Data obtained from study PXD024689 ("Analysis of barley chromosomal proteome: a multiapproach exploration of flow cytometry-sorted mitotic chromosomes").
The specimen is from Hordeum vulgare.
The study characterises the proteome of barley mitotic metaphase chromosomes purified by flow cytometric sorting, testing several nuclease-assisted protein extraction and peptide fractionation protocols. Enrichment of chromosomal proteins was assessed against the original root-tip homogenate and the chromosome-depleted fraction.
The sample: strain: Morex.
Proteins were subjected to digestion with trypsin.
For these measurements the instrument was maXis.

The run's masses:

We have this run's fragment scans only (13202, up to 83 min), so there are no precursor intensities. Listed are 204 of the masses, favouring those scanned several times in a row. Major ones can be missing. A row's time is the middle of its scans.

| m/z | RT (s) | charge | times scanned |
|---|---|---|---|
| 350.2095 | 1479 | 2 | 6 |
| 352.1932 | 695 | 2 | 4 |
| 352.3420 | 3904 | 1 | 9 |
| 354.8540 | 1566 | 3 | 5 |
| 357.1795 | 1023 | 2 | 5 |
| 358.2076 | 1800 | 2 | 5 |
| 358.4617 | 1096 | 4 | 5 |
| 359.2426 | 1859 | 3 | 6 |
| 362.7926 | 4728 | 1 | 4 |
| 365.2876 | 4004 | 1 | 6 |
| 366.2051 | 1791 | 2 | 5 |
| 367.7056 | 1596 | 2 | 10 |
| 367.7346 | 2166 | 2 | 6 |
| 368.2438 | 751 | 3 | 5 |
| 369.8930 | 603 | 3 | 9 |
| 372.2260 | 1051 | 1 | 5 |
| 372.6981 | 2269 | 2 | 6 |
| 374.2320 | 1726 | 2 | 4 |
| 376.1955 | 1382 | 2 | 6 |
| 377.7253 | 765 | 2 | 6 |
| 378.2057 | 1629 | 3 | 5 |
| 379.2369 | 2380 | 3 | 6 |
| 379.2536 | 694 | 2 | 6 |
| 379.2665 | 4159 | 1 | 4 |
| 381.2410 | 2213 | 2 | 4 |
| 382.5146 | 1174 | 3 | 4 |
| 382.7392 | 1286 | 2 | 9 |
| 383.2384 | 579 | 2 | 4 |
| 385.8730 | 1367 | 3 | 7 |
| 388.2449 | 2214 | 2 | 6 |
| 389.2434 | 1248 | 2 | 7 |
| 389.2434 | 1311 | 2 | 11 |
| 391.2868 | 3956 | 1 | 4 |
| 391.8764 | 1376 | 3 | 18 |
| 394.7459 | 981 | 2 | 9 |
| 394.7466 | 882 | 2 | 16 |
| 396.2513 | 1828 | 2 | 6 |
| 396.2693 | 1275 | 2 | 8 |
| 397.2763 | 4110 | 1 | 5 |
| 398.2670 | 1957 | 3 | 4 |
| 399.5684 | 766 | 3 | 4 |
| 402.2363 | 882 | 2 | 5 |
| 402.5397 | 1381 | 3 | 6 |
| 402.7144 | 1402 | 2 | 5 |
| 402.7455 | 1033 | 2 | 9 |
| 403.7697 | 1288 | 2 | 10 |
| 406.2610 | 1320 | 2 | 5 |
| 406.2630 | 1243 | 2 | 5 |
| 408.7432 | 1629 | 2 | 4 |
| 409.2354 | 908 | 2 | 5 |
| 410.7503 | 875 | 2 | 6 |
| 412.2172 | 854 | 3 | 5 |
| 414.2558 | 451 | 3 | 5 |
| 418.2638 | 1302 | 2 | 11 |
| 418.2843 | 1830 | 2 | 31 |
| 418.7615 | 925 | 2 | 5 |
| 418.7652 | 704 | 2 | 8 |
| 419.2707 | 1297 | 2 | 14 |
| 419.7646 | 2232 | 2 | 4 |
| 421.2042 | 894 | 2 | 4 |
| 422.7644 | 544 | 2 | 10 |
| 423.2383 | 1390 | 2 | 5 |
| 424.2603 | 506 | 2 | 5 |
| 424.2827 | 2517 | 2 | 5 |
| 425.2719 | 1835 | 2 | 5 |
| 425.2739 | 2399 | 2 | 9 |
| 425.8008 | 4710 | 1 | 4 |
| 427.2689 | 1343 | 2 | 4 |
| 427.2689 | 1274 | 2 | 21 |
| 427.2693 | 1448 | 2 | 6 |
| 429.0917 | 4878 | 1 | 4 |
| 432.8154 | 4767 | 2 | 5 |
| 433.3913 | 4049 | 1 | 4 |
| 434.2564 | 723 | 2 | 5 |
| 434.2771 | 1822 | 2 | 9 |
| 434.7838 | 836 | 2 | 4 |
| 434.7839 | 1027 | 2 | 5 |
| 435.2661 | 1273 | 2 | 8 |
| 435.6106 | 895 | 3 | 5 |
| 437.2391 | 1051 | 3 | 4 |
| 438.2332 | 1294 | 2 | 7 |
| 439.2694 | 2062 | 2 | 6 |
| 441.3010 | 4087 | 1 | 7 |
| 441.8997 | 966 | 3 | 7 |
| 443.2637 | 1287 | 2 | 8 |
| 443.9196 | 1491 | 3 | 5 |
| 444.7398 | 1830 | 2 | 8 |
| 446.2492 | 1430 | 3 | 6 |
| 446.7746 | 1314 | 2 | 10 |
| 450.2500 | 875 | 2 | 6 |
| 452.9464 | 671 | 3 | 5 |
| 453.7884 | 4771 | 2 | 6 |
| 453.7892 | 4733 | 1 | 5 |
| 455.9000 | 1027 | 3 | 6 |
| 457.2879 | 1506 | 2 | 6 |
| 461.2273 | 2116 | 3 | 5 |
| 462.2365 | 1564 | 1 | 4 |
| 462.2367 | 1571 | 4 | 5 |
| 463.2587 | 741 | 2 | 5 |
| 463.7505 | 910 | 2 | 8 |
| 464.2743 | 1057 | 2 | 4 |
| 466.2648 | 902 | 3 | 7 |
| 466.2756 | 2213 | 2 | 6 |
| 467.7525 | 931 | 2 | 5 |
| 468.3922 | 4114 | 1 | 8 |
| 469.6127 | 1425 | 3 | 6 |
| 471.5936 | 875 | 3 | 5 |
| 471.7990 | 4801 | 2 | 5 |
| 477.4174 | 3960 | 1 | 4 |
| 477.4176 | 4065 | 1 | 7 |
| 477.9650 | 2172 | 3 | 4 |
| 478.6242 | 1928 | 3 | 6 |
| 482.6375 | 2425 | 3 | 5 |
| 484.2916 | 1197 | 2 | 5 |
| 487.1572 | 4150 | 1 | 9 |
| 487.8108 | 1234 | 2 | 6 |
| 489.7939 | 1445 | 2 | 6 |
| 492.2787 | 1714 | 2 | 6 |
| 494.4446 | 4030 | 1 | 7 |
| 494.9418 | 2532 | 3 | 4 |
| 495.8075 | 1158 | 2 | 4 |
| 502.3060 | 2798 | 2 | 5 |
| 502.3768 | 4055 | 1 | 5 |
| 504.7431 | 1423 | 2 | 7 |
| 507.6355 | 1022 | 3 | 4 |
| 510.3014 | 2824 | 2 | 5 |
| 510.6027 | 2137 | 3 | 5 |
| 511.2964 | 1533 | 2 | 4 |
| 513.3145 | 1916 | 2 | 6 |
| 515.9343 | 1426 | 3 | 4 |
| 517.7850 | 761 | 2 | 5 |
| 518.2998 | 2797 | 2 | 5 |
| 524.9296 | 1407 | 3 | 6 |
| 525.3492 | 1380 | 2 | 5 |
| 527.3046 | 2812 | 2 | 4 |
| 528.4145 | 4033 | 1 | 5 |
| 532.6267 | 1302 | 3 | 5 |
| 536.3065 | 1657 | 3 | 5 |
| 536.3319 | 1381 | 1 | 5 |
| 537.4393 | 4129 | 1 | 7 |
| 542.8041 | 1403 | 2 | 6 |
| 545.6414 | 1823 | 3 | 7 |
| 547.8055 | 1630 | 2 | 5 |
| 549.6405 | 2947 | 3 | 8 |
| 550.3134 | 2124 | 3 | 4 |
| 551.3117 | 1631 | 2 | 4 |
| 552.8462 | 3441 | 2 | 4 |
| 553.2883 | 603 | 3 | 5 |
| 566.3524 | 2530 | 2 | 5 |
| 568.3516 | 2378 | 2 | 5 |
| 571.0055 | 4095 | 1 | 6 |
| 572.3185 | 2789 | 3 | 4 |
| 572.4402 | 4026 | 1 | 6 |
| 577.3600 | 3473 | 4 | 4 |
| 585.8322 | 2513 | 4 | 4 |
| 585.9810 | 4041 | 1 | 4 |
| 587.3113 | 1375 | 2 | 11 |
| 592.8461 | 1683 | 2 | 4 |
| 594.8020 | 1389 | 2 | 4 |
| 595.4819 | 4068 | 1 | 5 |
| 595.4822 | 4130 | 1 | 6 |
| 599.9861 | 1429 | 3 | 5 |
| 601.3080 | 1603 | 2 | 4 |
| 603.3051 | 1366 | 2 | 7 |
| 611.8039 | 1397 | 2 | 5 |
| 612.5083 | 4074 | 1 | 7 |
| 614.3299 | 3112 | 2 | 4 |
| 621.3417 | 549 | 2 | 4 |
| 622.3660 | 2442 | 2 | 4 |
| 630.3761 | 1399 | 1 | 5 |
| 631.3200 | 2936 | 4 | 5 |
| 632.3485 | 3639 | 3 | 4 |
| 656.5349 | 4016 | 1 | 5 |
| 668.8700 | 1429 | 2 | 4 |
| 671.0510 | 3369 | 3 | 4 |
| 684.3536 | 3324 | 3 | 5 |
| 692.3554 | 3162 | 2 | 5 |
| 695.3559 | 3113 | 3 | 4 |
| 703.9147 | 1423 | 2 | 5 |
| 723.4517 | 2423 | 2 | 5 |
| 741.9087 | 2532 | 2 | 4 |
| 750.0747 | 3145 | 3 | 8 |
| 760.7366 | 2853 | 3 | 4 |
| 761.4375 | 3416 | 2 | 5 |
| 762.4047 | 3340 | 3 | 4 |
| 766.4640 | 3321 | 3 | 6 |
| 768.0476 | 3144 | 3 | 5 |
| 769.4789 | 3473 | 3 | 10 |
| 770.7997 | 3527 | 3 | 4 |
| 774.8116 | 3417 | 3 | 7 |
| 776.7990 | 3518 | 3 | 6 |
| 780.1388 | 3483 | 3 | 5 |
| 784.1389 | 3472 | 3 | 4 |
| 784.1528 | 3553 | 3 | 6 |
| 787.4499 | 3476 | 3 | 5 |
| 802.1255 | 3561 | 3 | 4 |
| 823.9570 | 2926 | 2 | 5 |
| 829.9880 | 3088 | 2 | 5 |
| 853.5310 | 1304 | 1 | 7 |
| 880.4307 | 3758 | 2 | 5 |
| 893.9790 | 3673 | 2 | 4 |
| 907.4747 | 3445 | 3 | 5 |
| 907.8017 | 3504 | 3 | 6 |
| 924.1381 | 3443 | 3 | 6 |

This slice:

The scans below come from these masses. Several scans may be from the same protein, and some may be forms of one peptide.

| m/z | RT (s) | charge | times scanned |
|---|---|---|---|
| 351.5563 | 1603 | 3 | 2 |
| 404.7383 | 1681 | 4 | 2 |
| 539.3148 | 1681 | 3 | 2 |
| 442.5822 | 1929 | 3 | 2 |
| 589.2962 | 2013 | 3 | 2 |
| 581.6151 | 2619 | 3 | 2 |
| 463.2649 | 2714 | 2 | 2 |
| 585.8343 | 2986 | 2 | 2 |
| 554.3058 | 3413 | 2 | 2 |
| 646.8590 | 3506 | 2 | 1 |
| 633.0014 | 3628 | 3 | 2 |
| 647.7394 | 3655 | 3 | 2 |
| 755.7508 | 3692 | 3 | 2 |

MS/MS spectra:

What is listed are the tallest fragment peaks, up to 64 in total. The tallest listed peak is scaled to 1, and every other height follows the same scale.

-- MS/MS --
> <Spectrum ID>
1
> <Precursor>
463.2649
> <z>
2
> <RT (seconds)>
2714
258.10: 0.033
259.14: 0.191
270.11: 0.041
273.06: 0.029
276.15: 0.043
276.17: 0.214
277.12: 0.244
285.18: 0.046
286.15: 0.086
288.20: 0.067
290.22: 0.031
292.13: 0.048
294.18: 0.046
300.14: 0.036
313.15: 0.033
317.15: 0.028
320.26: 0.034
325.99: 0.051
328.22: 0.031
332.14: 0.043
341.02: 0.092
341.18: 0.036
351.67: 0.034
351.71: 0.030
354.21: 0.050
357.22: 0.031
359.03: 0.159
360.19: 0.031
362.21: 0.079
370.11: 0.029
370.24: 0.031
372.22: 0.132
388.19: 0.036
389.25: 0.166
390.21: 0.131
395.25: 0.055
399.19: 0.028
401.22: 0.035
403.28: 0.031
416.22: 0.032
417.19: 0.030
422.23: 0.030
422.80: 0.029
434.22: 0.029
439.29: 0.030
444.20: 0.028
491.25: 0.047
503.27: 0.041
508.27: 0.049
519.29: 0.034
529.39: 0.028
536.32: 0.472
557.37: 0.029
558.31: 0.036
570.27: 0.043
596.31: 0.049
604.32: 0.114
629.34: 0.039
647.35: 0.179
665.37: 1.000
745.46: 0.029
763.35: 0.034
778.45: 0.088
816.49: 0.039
Best candidate: FIEFLTR
Estimated probability: 0.99
Protein: Importin subunit alpha (LOC123426006, A0A8I6WHT4)
Peak assignments: y5 = 665.37, y4 = 536.32, internal-EF = 277.12, y2 = 276.17, y2-NH3 = 259.14, y5-H2O = 647.35, y3 = 389.25, y3-NH3 = 372.22, b3 = 390.21, y6 = 778.45, a3 = 362.21, y4-NH3 = 519.29

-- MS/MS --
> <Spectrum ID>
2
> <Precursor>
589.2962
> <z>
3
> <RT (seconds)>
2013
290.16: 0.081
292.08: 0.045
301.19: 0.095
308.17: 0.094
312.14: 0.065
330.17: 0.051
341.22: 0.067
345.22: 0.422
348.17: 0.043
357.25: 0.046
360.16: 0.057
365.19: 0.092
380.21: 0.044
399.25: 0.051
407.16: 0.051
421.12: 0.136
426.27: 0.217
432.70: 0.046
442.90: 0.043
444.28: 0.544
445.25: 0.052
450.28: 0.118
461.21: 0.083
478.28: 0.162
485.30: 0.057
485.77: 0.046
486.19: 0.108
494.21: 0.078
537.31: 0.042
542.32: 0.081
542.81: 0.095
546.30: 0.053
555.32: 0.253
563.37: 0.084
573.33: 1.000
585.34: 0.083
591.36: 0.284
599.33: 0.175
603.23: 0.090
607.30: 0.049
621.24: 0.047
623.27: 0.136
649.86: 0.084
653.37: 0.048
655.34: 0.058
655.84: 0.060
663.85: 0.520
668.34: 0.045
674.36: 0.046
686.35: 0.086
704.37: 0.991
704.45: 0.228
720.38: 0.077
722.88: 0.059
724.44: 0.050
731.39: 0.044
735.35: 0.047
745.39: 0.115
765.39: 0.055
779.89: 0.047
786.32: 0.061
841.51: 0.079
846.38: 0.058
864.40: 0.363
Best candidate: unknown

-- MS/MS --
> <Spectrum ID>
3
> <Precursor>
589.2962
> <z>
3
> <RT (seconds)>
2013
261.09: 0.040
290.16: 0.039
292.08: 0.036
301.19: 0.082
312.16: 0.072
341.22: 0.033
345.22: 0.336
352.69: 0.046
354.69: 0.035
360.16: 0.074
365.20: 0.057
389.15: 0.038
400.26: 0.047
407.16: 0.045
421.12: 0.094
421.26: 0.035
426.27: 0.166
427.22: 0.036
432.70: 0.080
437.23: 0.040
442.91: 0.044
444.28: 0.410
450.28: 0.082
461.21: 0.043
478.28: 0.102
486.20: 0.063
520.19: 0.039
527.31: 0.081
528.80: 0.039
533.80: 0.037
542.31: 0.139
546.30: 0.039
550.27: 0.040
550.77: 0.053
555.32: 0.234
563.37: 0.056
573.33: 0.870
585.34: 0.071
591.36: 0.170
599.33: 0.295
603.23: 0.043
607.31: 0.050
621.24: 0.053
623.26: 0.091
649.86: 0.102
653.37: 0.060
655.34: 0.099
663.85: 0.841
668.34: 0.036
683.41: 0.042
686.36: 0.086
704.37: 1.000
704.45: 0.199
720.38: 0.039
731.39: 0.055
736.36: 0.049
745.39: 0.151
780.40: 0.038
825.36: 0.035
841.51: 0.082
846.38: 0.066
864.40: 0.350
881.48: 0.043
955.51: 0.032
Best candidate: unknown

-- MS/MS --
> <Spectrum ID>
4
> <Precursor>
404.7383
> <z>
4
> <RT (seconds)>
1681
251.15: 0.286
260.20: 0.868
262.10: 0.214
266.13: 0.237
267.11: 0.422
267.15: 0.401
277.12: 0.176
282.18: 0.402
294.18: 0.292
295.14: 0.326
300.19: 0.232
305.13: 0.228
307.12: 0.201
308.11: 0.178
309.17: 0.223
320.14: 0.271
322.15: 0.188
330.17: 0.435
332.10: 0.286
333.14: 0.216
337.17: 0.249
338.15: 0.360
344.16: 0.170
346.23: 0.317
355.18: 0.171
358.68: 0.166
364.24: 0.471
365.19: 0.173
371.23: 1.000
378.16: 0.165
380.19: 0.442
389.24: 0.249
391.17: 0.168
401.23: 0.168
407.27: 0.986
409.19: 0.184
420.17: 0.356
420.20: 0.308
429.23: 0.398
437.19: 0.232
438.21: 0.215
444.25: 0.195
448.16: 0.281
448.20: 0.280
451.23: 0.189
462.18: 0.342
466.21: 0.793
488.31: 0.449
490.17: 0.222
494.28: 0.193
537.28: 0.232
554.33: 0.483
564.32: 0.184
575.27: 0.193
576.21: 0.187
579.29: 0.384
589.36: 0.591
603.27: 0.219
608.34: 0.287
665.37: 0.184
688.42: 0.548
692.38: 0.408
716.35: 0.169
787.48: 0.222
Best candidate: LLHEAAGHVVTVELK
Estimated probability: 0.99
Protein: Small nuclear ribonucleoprotein Sm D3 (LOC123450034, A0A8I6XVL6)
Peak assignments: y3-H2O = 371.23, y2 = 260.20, y5 = 589.36, b3 = 364.24, y4 = 488.31, internal-LHE = 380.19, internal-TVE = 330.17, b7 = 692.38, internal-VVT-H2O = 282.18, internal-HEA = 338.15, b3-H2O = 346.23, internal-HEA-H2O = 320.14, y3 = 389.24, internal-AGH = 266.13, internal-VVT = 300.19, internal-LHEA = 451.23, internal-HEAA = 409.19, b5 = 564.32, internal-AGHV = 365.19

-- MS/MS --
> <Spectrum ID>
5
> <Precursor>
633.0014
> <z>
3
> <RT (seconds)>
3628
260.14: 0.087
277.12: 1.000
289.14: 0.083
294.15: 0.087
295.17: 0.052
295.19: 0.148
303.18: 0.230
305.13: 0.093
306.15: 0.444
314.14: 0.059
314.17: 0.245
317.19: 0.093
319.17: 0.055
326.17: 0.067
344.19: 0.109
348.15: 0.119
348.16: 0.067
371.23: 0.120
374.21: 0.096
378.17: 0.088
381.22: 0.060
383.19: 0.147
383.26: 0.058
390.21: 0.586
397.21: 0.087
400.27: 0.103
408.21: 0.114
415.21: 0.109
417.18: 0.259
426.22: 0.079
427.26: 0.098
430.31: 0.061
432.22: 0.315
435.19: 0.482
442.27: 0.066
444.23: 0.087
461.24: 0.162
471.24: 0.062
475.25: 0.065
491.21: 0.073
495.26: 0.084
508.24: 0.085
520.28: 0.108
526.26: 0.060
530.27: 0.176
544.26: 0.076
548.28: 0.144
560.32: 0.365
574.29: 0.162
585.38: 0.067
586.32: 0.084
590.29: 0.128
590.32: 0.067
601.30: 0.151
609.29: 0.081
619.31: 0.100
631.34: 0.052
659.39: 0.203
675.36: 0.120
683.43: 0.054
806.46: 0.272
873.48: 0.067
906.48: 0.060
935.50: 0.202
Best candidate: SAFELAEITEFVKEAGR
Estimated probability: 0.99
Protein: protein disulfide-isomerase (LOC123398538, F2CPT7)
Peak assignments: internal-FEL = 390.21, b4 = 435.19, b3 = 306.15, y5 = 560.32, y4 = 432.22, y7 = 806.46, b4-H2O = 417.18, internal-ELA = 314.17, y3 = 303.18, y6 = 659.39, y8 = 935.50, b5-H2O = 530.27, internal-AFEL = 461.24, b6-H2O = 601.30, b5 = 548.28, y12++ = 675.36, a5 = 520.28, b6 = 619.31, internal-LAEI = 427.26, internal-TEF = 378.17

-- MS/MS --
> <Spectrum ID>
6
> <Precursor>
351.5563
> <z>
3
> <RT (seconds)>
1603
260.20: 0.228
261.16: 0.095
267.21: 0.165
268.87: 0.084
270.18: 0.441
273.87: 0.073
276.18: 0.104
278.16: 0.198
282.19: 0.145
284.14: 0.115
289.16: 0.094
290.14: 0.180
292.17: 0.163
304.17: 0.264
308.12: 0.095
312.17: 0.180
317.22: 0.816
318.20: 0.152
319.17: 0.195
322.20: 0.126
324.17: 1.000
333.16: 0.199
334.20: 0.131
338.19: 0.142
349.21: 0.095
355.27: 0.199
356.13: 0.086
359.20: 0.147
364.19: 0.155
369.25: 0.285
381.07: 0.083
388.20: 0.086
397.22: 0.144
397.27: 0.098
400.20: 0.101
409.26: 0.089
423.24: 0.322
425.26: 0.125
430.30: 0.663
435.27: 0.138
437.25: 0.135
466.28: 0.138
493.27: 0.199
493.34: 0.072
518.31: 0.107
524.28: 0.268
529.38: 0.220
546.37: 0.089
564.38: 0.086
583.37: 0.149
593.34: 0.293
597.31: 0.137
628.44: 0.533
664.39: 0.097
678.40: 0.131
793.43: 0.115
Best candidate: SISHVVIGLK
Estimated probability: 0.99
Protein: RuvB-like helicase (LOC123449672, A0A8I6WXQ0)
Peak assignments: internal-SHV = 324.17, y3 = 317.22, y4 = 430.30, y6 = 628.44, internal-VIG = 270.18, internal-SHVV = 423.24, internal-VVIG = 369.25, b5 = 524.28, y2 = 260.20, y5 = 529.38, b6++ = 312.17, internal-ISH = 338.19, internal-ISHV = 437.25

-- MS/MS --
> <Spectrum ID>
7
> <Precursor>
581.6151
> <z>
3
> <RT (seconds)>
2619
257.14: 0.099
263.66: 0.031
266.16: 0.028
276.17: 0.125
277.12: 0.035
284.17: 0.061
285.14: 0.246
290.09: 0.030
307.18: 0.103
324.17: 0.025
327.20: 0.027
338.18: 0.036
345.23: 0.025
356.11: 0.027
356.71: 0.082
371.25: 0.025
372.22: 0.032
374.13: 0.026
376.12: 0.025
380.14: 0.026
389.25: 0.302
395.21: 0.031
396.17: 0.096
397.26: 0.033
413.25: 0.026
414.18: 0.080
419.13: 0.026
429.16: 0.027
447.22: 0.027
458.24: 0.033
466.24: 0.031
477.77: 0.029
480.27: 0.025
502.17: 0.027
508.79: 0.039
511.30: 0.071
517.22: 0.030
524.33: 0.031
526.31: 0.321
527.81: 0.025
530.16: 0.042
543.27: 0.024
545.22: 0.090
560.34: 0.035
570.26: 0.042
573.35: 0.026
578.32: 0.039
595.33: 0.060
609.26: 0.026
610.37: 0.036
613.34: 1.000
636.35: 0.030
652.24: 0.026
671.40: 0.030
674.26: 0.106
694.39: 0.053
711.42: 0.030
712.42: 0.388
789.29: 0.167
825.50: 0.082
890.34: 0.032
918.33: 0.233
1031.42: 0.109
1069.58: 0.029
Best candidate: HFEMEDELVSHITR
Estimated probability: 0.99
Protein: Eukaryotic translation initiation factor 5B (LOC123452620, A0A8I6WVY4)
Peak assignments: y5 = 613.34, y6 = 712.42, y4 = 526.31, y3 = 389.25, b2 = 285.14, b7 = 918.33, b6 = 789.29, y2 = 276.17, b8 = 1031.42, b5 = 674.26, y5++ = 307.18, a2 = 257.14, b3-H2O = 396.17, b4 = 545.22, y7 = 825.50, y6++ = 356.71, b3 = 414.18, y5-H2O = 595.33, internal-SHI = 338.18, internal-FE = 277.12, a7 = 890.34, y8++ = 477.77, b10++ = 609.26, y7++ = 413.25, internal-MED = 376.12

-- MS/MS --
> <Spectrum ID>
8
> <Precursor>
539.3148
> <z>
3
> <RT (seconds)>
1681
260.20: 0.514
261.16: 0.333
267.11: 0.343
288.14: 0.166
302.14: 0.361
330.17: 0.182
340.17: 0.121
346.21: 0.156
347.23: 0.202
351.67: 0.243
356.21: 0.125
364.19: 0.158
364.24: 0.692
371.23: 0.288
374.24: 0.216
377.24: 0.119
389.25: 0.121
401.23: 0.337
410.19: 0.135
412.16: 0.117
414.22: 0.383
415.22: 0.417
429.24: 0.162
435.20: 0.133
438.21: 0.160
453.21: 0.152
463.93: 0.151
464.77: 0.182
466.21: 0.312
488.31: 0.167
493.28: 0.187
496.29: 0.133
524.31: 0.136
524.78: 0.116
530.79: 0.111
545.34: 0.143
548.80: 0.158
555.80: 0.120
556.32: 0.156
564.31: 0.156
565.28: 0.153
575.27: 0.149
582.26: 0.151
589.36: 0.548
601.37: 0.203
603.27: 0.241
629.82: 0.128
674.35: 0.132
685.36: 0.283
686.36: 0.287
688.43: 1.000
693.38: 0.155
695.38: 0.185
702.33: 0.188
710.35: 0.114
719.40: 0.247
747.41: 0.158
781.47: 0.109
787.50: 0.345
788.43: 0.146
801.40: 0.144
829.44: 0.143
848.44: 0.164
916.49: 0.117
The same neutral mass as scan 4, in a different charge state and at about the same time. Shared peaks include scan 4's b3, b5, y2, y3, y4 and y5.
Best candidate: LLHEAAGHVVTVELK
Estimated probability: 0.99
Protein: Small nuclear ribonucleoprotein Sm D3 (LOC123450034, A0A8I6XVL6)
Peak assignments: y6 = 688.43, b3 = 364.24, y5 = 589.36, y2 = 260.20, b8++ = 415.22, y7 = 787.50, y3-H2O = 371.23, b4 = 493.28, y13++ = 695.38, internal-TVE = 330.17, y4 = 488.31, internal-VTVE = 429.24, b5 = 564.31, y13+++ = 463.93, b8 = 829.44, y3 = 389.25, b11-H2O++ = 555.80

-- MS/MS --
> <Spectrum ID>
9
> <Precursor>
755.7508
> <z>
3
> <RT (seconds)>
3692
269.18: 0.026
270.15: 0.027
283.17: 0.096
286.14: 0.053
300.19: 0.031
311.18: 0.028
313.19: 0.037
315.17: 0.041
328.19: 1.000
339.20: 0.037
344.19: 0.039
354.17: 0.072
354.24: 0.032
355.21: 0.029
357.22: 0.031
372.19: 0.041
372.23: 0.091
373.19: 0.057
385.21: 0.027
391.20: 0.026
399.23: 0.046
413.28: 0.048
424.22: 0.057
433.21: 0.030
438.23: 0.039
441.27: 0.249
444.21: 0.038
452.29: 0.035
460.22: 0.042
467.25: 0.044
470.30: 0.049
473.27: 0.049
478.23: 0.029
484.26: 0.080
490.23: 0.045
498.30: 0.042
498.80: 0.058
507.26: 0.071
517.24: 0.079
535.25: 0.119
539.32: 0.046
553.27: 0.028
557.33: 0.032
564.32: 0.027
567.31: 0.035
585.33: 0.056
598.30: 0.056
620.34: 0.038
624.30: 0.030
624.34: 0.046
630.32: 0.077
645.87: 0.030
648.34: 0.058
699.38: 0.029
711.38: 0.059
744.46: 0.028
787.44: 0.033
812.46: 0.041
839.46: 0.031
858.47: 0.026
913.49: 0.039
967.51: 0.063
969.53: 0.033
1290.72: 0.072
Best candidate: DLVLGSGGLYPLLQQLNEHAK
Estimated probability: 0.99
Protein: Importin subunit alpha (LOC123426006, A0A8I6WHT4)
Peak assignments: b3 = 328.19, b4 = 441.27, y11 = 1290.72, y8 = 967.51, y6 = 711.38, b6 = 585.33, y5 = 598.30, a5 = 470.30, a4 = 413.28, b7-H2O = 624.34, b5 = 498.30, b9 = 812.46, internal-LGSG = 315.17, b6-H2O = 567.31, internal-PLLQ = 452.29, y18++ = 969.53, a6 = 557.33, internal-VLGS = 357.22, a3 = 300.19, y11++ = 645.87, y3 = 355.21, b8 = 699.38

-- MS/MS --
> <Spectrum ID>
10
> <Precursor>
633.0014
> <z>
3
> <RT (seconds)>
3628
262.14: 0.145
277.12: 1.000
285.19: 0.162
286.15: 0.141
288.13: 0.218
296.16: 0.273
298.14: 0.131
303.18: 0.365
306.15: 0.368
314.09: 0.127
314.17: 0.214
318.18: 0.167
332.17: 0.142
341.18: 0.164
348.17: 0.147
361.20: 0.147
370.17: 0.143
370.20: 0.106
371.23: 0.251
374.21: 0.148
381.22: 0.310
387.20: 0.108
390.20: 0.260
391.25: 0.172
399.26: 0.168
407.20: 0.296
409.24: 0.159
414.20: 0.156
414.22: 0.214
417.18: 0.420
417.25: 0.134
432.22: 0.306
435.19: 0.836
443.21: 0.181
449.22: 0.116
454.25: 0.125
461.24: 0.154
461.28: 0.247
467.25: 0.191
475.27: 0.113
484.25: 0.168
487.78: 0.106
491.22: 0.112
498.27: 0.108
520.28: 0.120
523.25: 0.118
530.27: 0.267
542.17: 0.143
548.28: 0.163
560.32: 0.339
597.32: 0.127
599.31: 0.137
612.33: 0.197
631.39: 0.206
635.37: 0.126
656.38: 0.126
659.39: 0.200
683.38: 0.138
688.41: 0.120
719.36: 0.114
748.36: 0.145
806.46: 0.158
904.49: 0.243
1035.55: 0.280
The same precursor as scan 5 and at about the same time. Recurring here: that scan's b3, b4, b5, y3, y4, y5, y6 and y7.
Best candidate: SAFELAEITEFVKEAGR
Estimated probability: 0.99
Protein: protein disulfide-isomerase (LOC123398538, F2CPT7)
Peak assignments: b4 = 435.19, b4-H2O = 417.18, b3 = 306.15, y3 = 303.18, y5 = 560.32, y4 = 432.22, a4 = 407.20, internal-ELA-H2O = 296.16, b5-H2O = 530.27, internal-FEL = 390.20, b3-H2O = 288.13, internal-ELA = 314.17, y6 = 659.39, internal-ELAE = 443.21, b5 = 548.28, y7 = 806.46, internal-AFEL = 461.24, b7 = 748.36, y3-NH3 = 286.15, a5 = 520.28

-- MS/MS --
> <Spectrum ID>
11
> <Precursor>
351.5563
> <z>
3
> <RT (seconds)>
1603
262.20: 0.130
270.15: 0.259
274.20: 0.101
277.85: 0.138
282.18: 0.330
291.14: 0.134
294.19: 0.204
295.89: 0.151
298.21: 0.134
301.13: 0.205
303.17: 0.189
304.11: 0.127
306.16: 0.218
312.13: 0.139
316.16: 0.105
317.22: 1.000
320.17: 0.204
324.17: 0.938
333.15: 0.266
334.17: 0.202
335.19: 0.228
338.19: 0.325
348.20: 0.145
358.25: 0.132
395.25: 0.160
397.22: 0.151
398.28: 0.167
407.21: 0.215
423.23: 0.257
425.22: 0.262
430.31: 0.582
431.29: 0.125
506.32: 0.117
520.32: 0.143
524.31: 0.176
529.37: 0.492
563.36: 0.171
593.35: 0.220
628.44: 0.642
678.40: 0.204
The same precursor as scan 6 and at about the same time. The peaks in common include that scan's y3, y4, y5 and y6.
Best candidate: SISHVVIGLK
Estimated probability: 0.99
Protein: RuvB-like helicase (LOC123449672, A0A8I6WXQ0)
Peak assignments: y3 = 317.22, internal-SHV = 324.17, y6 = 628.44, y4 = 430.31, y5 = 529.37, internal-ISH = 338.19, b4 = 425.22, b3-H2O = 270.15, internal-SHVV = 423.23, internal-SHV-H2O = 306.16, b8++ = 397.22

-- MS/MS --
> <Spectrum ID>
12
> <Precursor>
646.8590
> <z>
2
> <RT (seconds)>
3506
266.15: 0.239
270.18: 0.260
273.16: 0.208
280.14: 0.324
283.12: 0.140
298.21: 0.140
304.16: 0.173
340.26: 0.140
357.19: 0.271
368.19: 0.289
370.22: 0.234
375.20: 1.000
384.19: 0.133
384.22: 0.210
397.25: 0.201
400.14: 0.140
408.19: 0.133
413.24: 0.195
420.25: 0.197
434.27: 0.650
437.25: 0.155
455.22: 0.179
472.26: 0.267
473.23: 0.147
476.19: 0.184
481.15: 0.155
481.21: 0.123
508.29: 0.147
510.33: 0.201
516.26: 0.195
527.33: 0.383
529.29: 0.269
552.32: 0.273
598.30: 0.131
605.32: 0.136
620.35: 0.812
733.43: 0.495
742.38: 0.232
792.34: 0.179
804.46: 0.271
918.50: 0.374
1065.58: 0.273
Best candidate: NLFNALWTVSK
Estimated probability: 0.99
Protein: Kinesin motor domain-containing protein (A0A8I6YPR8)
Peak assignments: b3 = 375.20, y5 = 620.35, y4 = 434.27, y6 = 733.43, y8 = 918.50, y9 = 1065.58, b3-H2O = 357.19, y7 = 804.46, internal-ALWT = 472.26

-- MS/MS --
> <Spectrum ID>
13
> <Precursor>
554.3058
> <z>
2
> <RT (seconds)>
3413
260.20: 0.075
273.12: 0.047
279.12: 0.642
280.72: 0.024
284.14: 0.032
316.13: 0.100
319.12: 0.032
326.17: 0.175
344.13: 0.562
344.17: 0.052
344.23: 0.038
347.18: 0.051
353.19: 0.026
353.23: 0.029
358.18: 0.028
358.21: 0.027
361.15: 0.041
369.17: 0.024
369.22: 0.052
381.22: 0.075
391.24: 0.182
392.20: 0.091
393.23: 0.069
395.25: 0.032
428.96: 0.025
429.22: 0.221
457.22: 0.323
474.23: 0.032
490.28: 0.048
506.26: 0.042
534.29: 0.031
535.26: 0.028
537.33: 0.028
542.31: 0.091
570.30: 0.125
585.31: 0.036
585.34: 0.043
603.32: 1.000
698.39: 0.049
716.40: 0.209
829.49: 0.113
Best candidate: FMIIPDMLK
Estimated probability: 0.99
Protein: Small nuclear ribonucleoprotein Sm D3 (LOC123450034, A0A8I6XVL6)
Peak assignments: y5 = 603.32, b2 = 279.12, internal-PDM = 344.13, y6 = 716.40, y3 = 391.24, internal-IPD = 326.17, y7 = 829.49, b3 = 392.20, y2 = 260.20, y6-H2O = 698.39, y4 = 506.26, y5-H2O = 585.31, internal-MII = 358.21

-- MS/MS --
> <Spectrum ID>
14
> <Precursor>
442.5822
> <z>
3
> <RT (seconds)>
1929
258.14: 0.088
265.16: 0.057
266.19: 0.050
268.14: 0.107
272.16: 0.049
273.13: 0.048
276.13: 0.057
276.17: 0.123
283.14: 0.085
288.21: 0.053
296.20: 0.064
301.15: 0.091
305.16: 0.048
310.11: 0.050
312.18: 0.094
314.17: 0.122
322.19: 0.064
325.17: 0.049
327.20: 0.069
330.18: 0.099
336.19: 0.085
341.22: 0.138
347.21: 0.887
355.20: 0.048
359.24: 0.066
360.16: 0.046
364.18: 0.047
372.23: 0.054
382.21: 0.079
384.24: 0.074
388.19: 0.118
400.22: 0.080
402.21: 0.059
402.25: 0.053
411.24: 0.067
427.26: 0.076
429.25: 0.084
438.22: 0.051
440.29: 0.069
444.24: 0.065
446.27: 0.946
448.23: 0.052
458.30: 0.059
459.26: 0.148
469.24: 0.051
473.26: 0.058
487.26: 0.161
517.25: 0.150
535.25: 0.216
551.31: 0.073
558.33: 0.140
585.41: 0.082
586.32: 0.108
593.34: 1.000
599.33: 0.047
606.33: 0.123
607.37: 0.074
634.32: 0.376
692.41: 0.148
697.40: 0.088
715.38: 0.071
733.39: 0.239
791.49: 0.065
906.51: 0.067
Best candidate: YINAFVATSIAR
Estimated probability: 0.60
Protein: Protein kinase domain-containing protein (LOC123428520, A0A8I7B8P7), if the peptide is right
Peak assignments: y4 = 446.27, y9-H2O++ = 459.26, y4-NH3 = 429.25, y3 = 359.24, y5-H2O++ = 265.16

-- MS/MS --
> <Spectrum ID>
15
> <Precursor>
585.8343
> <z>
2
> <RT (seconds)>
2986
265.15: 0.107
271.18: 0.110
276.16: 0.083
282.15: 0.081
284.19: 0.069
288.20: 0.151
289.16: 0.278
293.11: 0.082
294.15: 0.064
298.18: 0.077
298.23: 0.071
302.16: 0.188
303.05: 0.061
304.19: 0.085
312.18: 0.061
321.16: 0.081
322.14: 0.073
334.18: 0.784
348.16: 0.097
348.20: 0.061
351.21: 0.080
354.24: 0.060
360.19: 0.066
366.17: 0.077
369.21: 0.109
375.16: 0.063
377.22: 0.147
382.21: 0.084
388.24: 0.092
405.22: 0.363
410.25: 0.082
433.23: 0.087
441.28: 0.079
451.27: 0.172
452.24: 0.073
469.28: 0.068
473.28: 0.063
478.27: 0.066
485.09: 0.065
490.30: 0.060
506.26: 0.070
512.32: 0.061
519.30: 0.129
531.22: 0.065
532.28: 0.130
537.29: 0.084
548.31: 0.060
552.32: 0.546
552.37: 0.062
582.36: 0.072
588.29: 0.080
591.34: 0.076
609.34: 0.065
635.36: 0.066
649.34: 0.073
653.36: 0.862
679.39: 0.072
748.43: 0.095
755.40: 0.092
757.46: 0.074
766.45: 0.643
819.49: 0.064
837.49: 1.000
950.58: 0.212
Best candidate: GYIALTTYLR
Estimated probability: 0.99
Protein: Predicted protein (F2CTM9)
Peak assignments: y7 = 837.49, y5 = 653.36, b3 = 334.18, y6 = 766.45, y4 = 552.32, b4 = 405.22, y8 = 950.58, y3 = 451.27, y2 = 288.20, a4 = 377.22, y2-NH3 = 271.18, internal-TTY-H2O = 348.16, y6-H2O = 748.43, internal-TTY = 366.17, y5-H2O = 635.36, y7-H2O = 819.49, internal-YIA = 348.20, y9-H2O++ = 548.31

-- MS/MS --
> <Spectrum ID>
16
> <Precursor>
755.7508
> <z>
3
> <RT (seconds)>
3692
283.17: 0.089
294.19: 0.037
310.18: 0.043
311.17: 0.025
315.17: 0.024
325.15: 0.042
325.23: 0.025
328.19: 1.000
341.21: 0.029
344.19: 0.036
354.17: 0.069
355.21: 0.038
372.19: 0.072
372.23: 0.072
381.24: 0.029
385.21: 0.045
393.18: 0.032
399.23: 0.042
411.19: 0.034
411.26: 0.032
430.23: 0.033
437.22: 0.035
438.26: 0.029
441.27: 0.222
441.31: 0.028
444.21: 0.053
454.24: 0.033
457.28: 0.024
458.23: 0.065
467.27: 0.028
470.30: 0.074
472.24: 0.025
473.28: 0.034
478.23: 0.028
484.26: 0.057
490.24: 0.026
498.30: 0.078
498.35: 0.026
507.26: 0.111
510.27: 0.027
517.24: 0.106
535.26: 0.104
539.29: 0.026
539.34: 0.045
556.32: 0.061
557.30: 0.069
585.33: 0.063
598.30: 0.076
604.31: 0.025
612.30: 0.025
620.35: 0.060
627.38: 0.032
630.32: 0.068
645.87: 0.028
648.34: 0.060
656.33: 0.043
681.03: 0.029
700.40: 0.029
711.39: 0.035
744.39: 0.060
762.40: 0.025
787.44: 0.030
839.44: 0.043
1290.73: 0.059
The same precursor as scan 9 and at about the same time. The peaks in common include that scan's b4, b5, b6, y3, y5, y6, y11 and y11++.
Best candidate: DLVLGSGGLYPLLQQLNEHAK
Estimated probability: 0.99
Protein: Importin subunit alpha (LOC123426006, A0A8I6WHT4)
Peak assignments: b3 = 328.19, b4 = 441.27, b5 = 498.30, y5 = 598.30, a5 = 470.30, b6 = 585.33, y11 = 1290.73, y4 = 484.26, b3-H2O = 310.18, y7 = 839.44, y3 = 355.21, y6 = 711.39, y11++ = 645.87, internal-LGSG = 315.17

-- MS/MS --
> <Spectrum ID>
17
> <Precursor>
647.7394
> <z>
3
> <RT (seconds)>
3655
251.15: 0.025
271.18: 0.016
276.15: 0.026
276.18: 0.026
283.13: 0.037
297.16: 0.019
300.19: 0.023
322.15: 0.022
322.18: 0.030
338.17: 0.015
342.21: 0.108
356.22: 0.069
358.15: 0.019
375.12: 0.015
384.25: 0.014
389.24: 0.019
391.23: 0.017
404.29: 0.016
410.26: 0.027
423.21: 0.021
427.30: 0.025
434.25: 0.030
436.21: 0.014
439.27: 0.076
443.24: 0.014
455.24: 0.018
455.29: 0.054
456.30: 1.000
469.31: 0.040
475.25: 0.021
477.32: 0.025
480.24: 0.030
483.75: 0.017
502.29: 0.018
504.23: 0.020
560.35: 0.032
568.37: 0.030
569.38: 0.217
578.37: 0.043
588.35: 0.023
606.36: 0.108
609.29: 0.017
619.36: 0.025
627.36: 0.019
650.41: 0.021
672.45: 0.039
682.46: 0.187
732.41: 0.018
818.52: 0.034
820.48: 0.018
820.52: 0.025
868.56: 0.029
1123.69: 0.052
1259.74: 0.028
Best candidate: LVELLLHPSASVLIPALR
Estimated probability: 0.90
Protein: Importin subunit alpha (LOC123426006, A0A8I6WHT4)
Peak assignments: y4 = 456.30, y5 = 569.38, y6 = 682.46, b3 = 342.21, y4-NH3 = 439.27, internal-ELL = 356.22, b4 = 455.29, y11 = 1123.69, internal-ELLL = 469.31, b7 = 818.52, b5 = 568.37, y8 = 868.56, b12 = 1259.74, internal-LH = 251.15, internal-LLLH = 477.32, internal-SVL = 300.19, y2-NH3 = 271.18

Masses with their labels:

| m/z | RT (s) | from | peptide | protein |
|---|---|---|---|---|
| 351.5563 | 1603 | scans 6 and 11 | SISHVVIGLK | RuvB-like helicase (A0A8I6WXQ0) |
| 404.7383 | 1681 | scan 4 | LLHEAAGHVVTVELK | Small nuclear ribonucleoprotein Sm D3 (A0A8I6XVL6) |
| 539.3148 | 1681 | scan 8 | LLHEAAGHVVTVELK | Small nuclear ribonucleoprotein Sm D3 (A0A8I6XVL6) |
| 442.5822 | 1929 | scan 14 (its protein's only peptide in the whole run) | YINAFVATSIAR (uncertain) | Protein kinase domain-containing protein (A0A8I7B8P7), if the peptide is right (rests on one peptide) |
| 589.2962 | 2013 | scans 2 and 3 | not assigned | - |
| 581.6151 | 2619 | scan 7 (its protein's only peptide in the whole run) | HFEMEDELVSHITR | Eukaryotic translation initiation factor 5B (A0A8I6WVY4) (rests on one peptide) |
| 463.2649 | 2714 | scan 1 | FIEFLTR | Importin subunit alpha (A0A8I6WHT4) |
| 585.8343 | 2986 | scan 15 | GYIALTTYLR | Predicted protein (F2CTM9) |
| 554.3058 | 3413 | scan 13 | FMIIPDMLK | Small nuclear ribonucleoprotein Sm D3 (A0A8I6XVL6) |
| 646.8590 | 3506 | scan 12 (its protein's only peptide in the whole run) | NLFNALWTVSK | Kinesin motor domain-containing protein (A0A8I6YPR8) (rests on one peptide) |
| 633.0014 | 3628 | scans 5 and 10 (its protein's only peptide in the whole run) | SAFELAEITEFVKEAGR | protein disulfide-isomerase (F2CPT7) (rests on one peptide) |
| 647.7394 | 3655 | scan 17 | LVELLLHPSASVLIPALR | Importin subunit alpha (A0A8I6WHT4) |
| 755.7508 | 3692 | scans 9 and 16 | DLVLGSGGLYPLLQQLNEHAK | Importin subunit alpha (A0A8I6WHT4) |

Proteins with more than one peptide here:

- Scans 1, 9, 16 and 17: 3 peptides of Importin subunit alpha (LOC123426006, A0A8I6WHT4). These scans cover residues 126-132, 200-220 and 295-312 of its 534 residues.
- Scans 4, 8 and 13: 2 peptides of Small nuclear ribonucleoprotein Sm D3 (LOC123450034, A0A8I6XVL6). These scans cover residues 11-25 and 72-80 of its 135 residues.